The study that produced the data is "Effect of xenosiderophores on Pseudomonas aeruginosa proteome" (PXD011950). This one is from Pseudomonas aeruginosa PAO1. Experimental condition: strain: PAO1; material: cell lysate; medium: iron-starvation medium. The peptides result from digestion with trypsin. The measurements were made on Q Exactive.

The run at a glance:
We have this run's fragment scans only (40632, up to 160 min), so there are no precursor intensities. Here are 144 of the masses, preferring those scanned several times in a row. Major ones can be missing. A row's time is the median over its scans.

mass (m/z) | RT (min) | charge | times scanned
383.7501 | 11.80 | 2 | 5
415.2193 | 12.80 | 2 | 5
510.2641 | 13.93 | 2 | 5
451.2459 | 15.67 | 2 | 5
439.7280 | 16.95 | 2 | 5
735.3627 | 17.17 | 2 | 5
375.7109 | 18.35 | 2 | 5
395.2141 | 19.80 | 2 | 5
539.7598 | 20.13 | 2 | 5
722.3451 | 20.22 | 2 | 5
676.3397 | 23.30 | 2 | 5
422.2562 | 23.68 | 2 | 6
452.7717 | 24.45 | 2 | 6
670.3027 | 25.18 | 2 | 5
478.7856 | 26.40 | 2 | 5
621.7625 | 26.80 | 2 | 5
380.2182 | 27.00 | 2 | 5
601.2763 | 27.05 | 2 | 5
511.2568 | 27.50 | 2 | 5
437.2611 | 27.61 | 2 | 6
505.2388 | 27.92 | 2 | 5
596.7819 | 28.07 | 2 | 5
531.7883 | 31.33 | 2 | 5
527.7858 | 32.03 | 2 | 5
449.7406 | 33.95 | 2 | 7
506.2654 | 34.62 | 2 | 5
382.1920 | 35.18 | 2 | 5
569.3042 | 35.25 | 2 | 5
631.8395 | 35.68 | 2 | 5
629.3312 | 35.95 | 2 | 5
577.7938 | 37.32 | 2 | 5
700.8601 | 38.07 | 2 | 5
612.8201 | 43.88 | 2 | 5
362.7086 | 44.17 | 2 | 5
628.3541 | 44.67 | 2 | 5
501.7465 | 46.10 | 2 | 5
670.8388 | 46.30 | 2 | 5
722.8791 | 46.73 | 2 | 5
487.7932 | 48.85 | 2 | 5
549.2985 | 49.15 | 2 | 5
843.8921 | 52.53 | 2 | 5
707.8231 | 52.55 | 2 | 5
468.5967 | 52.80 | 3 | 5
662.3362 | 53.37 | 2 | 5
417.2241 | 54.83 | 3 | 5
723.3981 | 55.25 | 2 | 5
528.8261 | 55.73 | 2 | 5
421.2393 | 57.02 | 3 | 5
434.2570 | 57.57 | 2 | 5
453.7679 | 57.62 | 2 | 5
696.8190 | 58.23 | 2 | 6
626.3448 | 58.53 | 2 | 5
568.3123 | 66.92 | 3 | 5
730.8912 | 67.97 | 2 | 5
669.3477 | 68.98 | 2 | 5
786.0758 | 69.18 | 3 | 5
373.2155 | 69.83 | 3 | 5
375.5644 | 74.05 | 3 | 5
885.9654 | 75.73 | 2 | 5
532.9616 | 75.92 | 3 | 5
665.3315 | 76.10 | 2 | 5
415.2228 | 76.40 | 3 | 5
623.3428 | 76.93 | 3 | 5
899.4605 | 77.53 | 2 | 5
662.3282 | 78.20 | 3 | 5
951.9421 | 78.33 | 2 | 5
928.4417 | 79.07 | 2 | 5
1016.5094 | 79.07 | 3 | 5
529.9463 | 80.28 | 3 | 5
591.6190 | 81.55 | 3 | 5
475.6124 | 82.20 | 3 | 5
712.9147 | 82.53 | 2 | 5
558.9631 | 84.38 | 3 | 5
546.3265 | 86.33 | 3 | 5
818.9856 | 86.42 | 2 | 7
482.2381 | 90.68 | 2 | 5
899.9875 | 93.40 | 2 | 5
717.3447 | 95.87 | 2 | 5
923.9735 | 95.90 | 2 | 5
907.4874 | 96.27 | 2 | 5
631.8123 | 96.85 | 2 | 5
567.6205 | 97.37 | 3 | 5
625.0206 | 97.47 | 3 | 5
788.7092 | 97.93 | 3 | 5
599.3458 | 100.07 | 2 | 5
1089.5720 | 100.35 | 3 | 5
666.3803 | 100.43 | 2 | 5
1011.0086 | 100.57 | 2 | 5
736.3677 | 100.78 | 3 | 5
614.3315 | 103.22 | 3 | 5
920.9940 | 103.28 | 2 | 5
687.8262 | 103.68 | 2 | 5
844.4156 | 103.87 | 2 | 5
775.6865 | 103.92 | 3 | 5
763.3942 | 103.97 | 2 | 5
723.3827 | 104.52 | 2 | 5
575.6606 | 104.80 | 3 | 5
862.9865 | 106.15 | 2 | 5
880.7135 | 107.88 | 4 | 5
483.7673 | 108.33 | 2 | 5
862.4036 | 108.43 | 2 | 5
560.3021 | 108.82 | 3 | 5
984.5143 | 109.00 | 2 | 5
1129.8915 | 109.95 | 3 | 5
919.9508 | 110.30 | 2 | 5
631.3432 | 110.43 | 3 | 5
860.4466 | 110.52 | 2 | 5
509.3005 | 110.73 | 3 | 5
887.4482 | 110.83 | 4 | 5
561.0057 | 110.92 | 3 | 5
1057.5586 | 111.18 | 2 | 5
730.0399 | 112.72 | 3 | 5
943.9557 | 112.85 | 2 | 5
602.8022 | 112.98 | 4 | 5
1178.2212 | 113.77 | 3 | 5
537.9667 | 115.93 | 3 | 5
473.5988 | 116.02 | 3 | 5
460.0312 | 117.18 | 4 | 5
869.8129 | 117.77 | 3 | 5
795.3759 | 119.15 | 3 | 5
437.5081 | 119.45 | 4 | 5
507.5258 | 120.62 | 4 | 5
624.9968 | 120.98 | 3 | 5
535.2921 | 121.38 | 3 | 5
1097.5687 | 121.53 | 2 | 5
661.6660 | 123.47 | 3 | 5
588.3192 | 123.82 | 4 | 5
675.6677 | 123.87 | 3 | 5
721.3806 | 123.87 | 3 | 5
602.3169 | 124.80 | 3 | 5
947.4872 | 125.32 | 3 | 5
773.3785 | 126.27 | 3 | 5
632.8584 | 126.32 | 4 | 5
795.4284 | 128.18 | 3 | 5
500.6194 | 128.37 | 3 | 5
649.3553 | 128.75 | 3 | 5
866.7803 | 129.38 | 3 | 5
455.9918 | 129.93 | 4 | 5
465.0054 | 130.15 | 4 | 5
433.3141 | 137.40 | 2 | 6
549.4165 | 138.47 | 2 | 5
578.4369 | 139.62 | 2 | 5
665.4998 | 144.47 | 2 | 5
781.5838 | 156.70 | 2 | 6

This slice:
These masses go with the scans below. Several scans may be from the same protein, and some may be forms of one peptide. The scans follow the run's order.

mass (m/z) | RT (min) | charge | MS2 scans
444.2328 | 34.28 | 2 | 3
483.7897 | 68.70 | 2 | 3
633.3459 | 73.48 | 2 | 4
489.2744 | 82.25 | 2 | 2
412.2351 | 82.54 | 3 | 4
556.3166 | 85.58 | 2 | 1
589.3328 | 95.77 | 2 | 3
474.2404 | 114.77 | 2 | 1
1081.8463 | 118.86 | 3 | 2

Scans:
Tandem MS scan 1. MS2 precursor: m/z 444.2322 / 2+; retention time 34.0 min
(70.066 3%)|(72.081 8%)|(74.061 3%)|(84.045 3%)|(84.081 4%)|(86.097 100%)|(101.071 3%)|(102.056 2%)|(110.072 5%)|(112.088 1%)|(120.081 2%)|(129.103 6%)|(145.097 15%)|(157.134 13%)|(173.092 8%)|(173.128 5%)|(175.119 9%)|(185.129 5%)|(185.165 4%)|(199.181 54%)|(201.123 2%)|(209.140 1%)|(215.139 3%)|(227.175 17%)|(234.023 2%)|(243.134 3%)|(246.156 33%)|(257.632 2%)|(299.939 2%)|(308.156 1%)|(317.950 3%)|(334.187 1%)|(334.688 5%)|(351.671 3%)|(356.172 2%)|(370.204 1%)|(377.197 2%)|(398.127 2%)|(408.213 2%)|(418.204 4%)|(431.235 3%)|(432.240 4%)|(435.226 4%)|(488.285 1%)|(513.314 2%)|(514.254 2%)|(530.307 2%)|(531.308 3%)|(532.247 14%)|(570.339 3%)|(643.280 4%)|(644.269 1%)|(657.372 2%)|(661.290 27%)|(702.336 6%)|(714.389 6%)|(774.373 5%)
Leading candidate: LLENGDAR
Match probability: 0.99
From: Uncharacterized PhzA/B-like protein PA3332 (PA3332, Q9HYR3)
Labelled peaks:
86.097,L/I immonium
199.181,a2
246.156,y2
661.290,y6
227.175,b2
532.247,y5
175.119,y1
774.373,y7
418.204,y4
643.280,y6-H2O
435.226,p-H2O 2+
243.134,LE internal
215.139,LE-CO internal
84.045,E-H2O immonium
102.056,E immonium
644.269,y6-NH3
112.088,R-NH3 immonium

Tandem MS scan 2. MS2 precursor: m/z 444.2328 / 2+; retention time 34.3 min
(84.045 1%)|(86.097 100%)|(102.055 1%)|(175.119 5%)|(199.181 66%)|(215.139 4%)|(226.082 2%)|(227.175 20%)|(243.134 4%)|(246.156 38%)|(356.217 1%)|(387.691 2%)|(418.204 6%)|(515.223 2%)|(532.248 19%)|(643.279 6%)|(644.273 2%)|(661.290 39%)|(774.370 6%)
Same precursor as scan 1 and at about the same time. Shared peaks include scan 1's b2, y1, y2, y4, y5, y6 and y7.
Leading candidate: LLENGDAR
Match probability: 0.99
From: Uncharacterized PhzA/B-like protein PA3332 (PA3332, Q9HYR3)
Labelled peaks:
86.097,L/I immonium
199.181,a2
661.290,y6
246.156,y2
227.175,b2
532.248,y5
774.370,y7
418.204,y4
643.279,y6-H2O
175.119,y1
243.134,LE internal
215.139,LE-CO internal
387.691,y7 2+
515.223,y5-NH3
102.055,E immonium
84.045,E-H2O immonium
356.217,b3

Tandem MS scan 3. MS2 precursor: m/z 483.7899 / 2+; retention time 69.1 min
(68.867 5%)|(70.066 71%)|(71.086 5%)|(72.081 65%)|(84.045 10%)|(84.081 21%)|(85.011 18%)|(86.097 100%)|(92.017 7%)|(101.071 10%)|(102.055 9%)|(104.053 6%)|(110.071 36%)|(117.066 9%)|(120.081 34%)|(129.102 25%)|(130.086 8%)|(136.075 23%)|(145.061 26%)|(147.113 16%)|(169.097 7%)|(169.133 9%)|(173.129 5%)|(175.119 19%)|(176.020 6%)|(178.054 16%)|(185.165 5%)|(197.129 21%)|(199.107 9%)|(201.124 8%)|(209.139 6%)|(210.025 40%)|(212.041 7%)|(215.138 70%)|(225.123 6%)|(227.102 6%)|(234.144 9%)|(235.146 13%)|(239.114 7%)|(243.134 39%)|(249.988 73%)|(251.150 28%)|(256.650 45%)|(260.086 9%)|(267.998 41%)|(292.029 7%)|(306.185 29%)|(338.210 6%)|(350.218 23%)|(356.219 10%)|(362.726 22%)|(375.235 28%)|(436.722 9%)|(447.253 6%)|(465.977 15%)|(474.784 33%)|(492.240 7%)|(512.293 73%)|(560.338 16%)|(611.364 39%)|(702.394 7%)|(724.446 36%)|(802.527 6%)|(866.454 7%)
Leading candidate: EILVHSLR
Match probability: 0.99
From: Uncharacterized PhzA/B-like protein PA3332 (PA3332, Q9HYR3)
Labelled peaks:
86.097,L/I immonium
512.293,y4
215.138,a2
72.081,V immonium
256.650,y4 2+
243.134,b2
611.364,y5
110.071,H immonium
724.446,y6
474.784,p-H2O 2+
306.185,y5 2+
375.235,y3
350.218,LVH internal
362.726,y6 2+
175.119,y1
84.045,E-H2O immonium
356.219,b3
102.055,a1
201.124,SL internal
225.123,b2-H2O
338.210,b3-H2O
173.129,SL-CO internal

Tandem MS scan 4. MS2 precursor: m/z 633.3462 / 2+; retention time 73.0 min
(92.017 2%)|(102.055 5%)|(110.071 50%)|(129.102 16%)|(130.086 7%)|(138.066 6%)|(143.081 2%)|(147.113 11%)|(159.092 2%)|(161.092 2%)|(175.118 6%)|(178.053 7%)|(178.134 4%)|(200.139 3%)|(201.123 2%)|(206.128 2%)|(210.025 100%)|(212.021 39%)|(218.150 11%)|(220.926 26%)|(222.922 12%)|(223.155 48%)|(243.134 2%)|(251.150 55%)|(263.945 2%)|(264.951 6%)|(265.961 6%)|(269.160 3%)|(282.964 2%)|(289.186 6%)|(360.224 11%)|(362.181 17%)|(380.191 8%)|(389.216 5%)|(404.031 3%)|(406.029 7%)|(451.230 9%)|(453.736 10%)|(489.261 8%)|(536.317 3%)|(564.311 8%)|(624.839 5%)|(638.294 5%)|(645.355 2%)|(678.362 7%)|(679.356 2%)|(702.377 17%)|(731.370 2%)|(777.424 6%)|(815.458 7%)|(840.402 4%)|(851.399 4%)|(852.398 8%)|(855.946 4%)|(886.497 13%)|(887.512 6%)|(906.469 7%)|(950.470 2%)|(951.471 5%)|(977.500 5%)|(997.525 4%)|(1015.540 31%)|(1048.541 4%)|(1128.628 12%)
Leading candidate: HLEALGGVEAAAK
Match probability: 0.99
From: Uncharacterized PhzA/B-like protein PA3332 (PA3332, Q9HYR3)
Labelled peaks:
251.150,b2
110.071,H immonium
223.155,a2
1015.540,y11
362.181,b3-H2O
702.377,y8
129.102,y1-H2O
886.497,y10
1128.628,y12
218.150,y2
147.113,y1
360.224,y4
453.736,b9 2+
451.230,b4
489.261,y5
380.191,b3
564.311,b5
906.469,b9
815.458,y9
130.086,y1-NH3
678.362,b7
777.424,b8
289.186,y3
389.216,b8 2+
102.055,E immonium
977.500,b10
1048.541,b11
997.525,y11-H2O
200.139,y2-H2O
536.317,a5
143.081,AA internal
645.355,y7
201.123,y2-NH3
243.134,LE internal

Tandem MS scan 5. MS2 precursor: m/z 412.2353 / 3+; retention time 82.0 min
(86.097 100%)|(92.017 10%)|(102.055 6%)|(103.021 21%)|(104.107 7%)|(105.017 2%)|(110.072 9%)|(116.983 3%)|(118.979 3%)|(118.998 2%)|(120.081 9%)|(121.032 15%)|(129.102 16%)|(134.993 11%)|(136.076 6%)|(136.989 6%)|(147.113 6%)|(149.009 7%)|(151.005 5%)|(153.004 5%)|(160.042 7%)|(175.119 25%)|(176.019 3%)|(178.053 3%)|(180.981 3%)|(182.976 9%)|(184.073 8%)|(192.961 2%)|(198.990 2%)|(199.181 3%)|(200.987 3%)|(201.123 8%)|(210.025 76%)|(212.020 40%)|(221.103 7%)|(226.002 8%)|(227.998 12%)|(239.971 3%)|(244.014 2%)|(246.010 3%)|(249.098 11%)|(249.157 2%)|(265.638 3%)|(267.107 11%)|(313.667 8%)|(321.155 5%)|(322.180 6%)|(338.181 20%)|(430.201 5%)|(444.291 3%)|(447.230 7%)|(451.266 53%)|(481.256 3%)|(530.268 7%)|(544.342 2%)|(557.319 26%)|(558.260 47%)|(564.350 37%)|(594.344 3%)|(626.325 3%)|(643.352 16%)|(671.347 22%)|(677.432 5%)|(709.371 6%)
Leading candidate: TRDGQILLYR
Match probability: 0.99
From: Uncharacterized PhzA/B-like protein PA3332 (PA3332, Q9HYR3)
Labelled peaks:
86.097,L/I immonium
451.266,y3
558.260,b5
564.350,y4
175.119,y1
671.347,b6
338.181,y2
643.352,a6
530.268,a5
136.076,Y immonium
321.155,y2-NH3
677.432,y5
430.201,b4

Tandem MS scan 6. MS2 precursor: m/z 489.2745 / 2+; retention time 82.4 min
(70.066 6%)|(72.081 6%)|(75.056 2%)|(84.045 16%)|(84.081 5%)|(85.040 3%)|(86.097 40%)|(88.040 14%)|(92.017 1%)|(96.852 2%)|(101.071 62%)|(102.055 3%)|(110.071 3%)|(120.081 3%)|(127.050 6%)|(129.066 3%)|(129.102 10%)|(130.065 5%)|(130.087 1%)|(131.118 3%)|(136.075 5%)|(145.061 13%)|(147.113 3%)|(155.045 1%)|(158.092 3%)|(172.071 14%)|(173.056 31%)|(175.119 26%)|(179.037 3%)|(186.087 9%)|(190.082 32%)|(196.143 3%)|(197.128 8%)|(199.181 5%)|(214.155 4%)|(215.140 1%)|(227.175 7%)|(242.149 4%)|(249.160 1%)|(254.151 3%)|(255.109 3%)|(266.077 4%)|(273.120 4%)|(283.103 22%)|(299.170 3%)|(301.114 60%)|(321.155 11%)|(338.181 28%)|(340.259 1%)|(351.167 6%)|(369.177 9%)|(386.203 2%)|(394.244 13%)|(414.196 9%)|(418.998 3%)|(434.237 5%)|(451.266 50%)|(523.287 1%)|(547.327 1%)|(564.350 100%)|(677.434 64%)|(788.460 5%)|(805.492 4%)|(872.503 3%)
Against scan 5, this peptide measures about 257.15 Da lighter. The peaks in common include scan 5's y1, y2, y3, y4 and y5. Moved by the same mass: that scan's b4 to 173.056 (b2 here), b5 to 301.114 (b3 here), b6 to 414.196 (b4 here).
Leading candidate: DGQILLYR
Match probability: 0.99
From: Uncharacterized PhzA/B-like protein PA3332 (PA3332, Q9HYR3)
Labelled peaks:
564.350,y4
677.434,y5
101.071,Q immonium
301.114,b3
451.266,y3
86.097,L/I immonium
173.056,b2
338.181,y2
175.119,y1
283.103,b3-H2O
84.045,Q-NH3 immonium
88.040,a1
145.061,a2
321.155,y2-NH3
186.087,GQ internal
414.196,b4
227.175,IL internal
136.075,Y immonium
199.181,IL-CO internal
434.237,y3-NH3
788.460,y6-NH3
805.492,y6
242.149,QI internal
214.155,QI-CO internal
273.120,a3
158.092,y1-NH3
299.170,GQI internal
386.203,a4
155.045,b2-H2O
547.327,y4-NH3
340.259,ILL internal

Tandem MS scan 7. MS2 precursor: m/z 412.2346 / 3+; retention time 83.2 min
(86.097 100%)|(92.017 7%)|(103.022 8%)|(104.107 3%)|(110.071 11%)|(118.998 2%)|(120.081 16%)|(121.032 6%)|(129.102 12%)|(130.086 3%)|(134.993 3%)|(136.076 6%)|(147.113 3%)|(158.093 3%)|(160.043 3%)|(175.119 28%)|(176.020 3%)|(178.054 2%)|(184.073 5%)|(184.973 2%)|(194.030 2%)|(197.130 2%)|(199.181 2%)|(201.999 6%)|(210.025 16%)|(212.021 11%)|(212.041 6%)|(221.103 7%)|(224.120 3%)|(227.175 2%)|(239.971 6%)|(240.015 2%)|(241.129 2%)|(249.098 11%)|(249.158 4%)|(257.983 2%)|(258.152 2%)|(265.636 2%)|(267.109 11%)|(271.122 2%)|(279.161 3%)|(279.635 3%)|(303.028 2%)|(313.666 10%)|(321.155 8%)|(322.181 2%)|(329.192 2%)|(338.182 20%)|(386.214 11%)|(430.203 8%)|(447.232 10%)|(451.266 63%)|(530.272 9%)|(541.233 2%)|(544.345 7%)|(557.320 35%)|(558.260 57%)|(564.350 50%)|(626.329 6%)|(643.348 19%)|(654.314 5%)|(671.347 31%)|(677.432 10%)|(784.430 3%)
The same precursor as scan 5. The peaks in common include that scan's b4, b5, b6, y1, y2, y3, y4 and y5.
Leading candidate: TRDGQILLYR
Match probability: 0.99
From: Uncharacterized PhzA/B-like protein PA3332 (PA3332, Q9HYR3)
Labelled peaks:
86.097,L/I immonium
451.266,y3
558.260,b5
564.350,y4
671.347,b6
175.119,y1
338.182,y2
643.348,a6
677.432,y5
321.155,y2-NH3
430.203,b4
136.076,Y immonium
654.314,b6-NH3
279.635,b5 2+
158.093,y1-NH3
784.430,b7
199.181,IL-CO internal
271.122,b5-NH3 2+
258.152,b2
241.129,b2-NH3
227.175,IL internal
541.233,b5-NH3

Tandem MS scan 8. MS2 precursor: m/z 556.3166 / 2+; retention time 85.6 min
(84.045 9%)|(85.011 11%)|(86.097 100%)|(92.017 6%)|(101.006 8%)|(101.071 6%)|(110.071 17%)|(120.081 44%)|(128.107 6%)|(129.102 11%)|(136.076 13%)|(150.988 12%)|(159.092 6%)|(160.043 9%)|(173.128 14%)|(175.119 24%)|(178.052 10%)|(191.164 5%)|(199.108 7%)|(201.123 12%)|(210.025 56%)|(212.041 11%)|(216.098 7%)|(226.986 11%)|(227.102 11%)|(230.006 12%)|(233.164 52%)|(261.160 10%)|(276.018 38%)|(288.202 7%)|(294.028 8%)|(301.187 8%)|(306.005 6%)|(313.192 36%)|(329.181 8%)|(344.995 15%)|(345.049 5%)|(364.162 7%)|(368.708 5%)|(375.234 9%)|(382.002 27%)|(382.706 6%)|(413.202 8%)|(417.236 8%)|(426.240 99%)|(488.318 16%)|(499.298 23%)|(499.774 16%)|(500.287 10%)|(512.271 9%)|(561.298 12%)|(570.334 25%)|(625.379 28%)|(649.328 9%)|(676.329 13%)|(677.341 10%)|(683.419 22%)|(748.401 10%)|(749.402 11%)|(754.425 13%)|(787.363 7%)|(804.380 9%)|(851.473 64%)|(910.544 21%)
Leading candidate: LFPEHLTVR
Match probability: 0.99
From: Uncharacterized PhzA/B-like protein PA3332 (PA3332, Q9HYR3)
Labelled peaks:
86.097,L/I immonium
426.240,y7 2+
851.473,y7
233.164,a2
120.081,F immonium
313.192,y5 2+
625.379,y5
175.119,y1
110.071,H immonium
488.318,y4
499.774,y8 2+
173.128,TV-CO internal
754.425,y6
201.123,TV internal
227.102,PE internal
261.160,b2
84.045,E-H2O immonium
375.234,y3
417.236,y7-H2O 2+
199.108,PE-CO internal
364.162,PEH internal
368.708,y6-H2O 2+

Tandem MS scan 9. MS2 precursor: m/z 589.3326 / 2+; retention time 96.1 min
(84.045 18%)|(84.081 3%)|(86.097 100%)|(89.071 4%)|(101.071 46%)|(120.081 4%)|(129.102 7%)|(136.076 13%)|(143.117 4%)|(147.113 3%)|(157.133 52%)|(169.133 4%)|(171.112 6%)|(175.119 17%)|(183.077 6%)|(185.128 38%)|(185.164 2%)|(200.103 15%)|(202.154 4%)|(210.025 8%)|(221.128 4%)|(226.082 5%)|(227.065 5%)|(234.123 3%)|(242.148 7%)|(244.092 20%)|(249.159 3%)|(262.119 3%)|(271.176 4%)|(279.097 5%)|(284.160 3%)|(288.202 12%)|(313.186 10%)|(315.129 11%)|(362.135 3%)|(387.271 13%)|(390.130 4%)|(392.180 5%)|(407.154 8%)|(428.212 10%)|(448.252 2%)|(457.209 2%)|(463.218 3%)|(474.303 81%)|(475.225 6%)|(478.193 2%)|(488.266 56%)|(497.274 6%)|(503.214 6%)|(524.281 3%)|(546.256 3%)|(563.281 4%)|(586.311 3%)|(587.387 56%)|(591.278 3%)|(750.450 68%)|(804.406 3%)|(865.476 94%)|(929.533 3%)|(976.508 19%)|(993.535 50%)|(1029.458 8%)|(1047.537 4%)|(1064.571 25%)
Leading candidate: LAQDYISVLR
Match probability: 0.99
From: Uncharacterized PhzA/B-like protein PA3332 (PA3332, Q9HYR3)
Labelled peaks:
86.097,L/I immonium
865.476,y7
474.303,y4
750.450,y6
488.266,y8-H2O 2+
587.387,y5
157.133,a2
993.535,y8
101.071,Q immonium
185.128,b2
1064.571,y9
244.092,QD internal
976.508,y8-NH3
84.045,Q-NH3 immonium
175.119,y1
200.103,AQ internal
387.271,y3
136.076,Y immonium
288.202,y2
315.129,AQD internal
428.212,b4
313.186,b3
407.154,QDY internal
497.274,y8 2+
392.180,DYI internal
279.097,DY internal
1047.537,y9-NH3
563.281,a5
271.176,y2-NH3
591.278,b5
524.281,y9-NH3 2+
478.193,AQDY internal

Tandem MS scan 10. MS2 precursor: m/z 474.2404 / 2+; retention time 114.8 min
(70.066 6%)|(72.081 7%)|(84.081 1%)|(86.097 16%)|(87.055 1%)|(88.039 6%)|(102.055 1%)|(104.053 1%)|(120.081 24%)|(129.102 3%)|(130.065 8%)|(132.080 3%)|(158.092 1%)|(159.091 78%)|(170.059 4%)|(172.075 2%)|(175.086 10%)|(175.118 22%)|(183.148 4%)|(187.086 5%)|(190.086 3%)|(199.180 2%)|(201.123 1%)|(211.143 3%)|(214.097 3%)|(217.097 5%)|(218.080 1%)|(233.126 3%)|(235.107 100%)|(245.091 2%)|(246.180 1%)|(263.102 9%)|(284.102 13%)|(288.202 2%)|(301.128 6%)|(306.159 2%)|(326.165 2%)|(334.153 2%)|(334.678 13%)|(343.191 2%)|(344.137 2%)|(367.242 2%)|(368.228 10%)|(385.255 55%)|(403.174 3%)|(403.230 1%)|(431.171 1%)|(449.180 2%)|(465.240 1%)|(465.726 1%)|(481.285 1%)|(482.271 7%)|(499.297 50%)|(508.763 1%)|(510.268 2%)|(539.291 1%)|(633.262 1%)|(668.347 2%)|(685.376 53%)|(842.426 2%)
Leading candidate: DFWNPLR
Match probability: 0.99
From: Uncharacterized PhzA/B-like protein PA3332 (PA3332, Q9HYR3)
Labelled peaks:
235.107,a2
159.091,W immonium
385.255,y3
685.376,y5
499.297,y4
120.081,F immonium
175.118,y1
86.097,L/I immonium
334.678,y5-NH3 2+
368.228,y3-NH3
263.102,b2
482.271,y4-NH3
70.066,P immonium
301.128,WN internal
88.039,a1
183.148,PL-CO internal
211.143,PL internal
367.242,y3-H2O
288.202,y2
668.347,y5-NH3
334.153,FW internal
343.191,y5 2+
306.159,FW-CO internal
245.091,b2-H2O
449.180,b3
158.092,y1-NH3
481.285,y4-H2O
465.726,p-NH3 2+
87.055,N immonium
431.171,b3-H2O

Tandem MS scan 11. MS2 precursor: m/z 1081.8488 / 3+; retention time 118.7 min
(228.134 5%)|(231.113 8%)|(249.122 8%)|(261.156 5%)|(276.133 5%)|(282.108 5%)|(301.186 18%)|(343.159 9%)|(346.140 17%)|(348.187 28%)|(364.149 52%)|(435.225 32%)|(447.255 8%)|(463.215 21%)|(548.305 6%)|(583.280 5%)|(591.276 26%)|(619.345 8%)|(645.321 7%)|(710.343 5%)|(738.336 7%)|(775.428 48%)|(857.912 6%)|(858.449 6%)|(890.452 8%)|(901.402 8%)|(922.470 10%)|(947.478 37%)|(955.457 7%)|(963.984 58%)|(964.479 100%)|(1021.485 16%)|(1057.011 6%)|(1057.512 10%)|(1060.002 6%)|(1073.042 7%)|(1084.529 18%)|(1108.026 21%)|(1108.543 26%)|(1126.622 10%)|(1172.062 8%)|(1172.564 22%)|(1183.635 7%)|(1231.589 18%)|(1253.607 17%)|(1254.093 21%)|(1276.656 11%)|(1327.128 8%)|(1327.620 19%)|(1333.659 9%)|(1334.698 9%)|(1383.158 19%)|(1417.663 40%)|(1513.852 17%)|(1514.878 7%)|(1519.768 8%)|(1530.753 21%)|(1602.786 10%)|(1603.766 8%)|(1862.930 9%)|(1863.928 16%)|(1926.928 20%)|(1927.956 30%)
Leading candidate: FTDVQFYETADPDLAIGEFHGDGVATVSGGK
Match probability: 0.90
From: Uncharacterized PhzA/B-like protein PA3332 (PA3332, Q9HYR3)
Labelled peaks:
964.479,y20 2+ iso1
963.984,y20 2+
364.149,b3
775.428,y9
1417.663,y15
947.478,y11
435.225,a4
348.187,y4
591.276,b5
1172.564,y24 2+ iso1
463.215,b4
1530.753,y16
1926.928,y20
1327.620,y26 2+ iso1
1231.589,y13
1084.529,y12
346.140,b3-H2O
1253.607,y25 2+
1021.485,y21 2+
1057.512,y22 2+ iso1
343.159,DVQ internal
1172.062,y24 2+
890.452,y10
619.345,y7
901.402,b7
1327.128,y26 2+
231.113,b2-H2O
249.122,b2
447.255,y5
738.336,b6
955.457,y20-NH3 2+
1057.011,y22 2+
548.305,y6
228.134,VQ internal
261.156,y3
276.133,QF internal

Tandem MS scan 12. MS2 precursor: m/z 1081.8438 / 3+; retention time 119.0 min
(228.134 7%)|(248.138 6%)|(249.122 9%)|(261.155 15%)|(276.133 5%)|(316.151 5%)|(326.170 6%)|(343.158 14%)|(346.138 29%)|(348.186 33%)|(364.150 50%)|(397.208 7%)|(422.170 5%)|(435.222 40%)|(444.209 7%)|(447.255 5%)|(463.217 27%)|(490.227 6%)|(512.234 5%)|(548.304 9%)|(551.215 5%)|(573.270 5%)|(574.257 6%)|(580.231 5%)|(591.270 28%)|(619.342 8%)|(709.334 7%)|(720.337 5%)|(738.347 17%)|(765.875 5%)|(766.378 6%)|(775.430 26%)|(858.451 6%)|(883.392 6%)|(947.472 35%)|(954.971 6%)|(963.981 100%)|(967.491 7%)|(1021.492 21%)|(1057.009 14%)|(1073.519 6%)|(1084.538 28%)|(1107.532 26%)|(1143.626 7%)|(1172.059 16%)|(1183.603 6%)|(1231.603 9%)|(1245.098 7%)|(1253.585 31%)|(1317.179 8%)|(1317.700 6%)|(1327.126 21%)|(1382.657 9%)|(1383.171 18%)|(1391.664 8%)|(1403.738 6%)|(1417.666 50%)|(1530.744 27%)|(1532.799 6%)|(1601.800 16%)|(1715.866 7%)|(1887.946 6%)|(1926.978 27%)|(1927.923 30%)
The same precursor as scan 11 and at about the same time. The peaks in common include that scan's y15, y16, y20 2+, y21 2+, y22 2+, y24 2+, y25 2+ and y26 2+.
Leading candidate: FTDVQFYETADPDLAIGEFHGDGVATVSGGK
Match probability: 0.99
From: Uncharacterized PhzA/B-like protein PA3332 (PA3332, Q9HYR3)
Labelled peaks:
963.981,y20 2+
1417.666,y15
364.150,b3
435.222,a4
947.472,y11
348.186,y4
1253.585,y25 2+
346.138,b3-H2O
591.270,b5
1084.538,y12
463.217,b4
1530.744,y16
1926.978,y20
775.430,y9
1107.532,y23 2+
1021.492,y21 2+
1327.126,y26 2+
1383.171,y27-NH3 2+ iso1
738.347,b6
1172.059,y24 2+
1601.800,y17
261.155,y3
1057.009,y22 2+
343.158,DVQ internal
1231.603,y13
1382.657,y27-NH3 2+
548.304,y6
249.122,b2
619.342,y7
444.209,TDVQ internal
228.134,VQ internal
709.334,y15 2+
397.208,PDLA internal
248.138,QF-CO internal
883.392,b7-H2O
574.257,b5-NH3
954.971,y20-H2O 2+
490.227,DVQF internal
326.170,PDL internal
766.378,y16 2+ iso1
276.133,QF internal
765.875,y16 2+
573.270,b5-H2O
720.337,b6-H2O
447.255,y5
316.151,TDV internal

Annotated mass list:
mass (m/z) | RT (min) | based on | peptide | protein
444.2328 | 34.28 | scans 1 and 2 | LLENGDAR | PA3332
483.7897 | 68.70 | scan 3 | EILVHSLR | PA3332
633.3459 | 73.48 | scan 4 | HLEALGGVEAAAK | PA3332
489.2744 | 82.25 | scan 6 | DGQILLYR | PA3332
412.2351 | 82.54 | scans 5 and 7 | TRDGQILLYR | PA3332
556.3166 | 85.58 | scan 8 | LFPEHLTVR | PA3332
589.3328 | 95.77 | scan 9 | LAQDYISVLR | PA3332
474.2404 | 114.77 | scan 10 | DFWNPLR | PA3332
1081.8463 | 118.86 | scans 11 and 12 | FTDVQFYETADPDLAIGEFHGDGVATVSGGK | PA3332

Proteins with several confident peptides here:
- Scans 1, 2, 3, 4, 5, 6, 7, 8, 9, 10, 11 and 12: 9 peptides of Uncharacterized PhzA/B-like protein PA3332 (PA3332, Q9HYR3). These scans cover residues 5-20 and 57-136 of its 141 residues.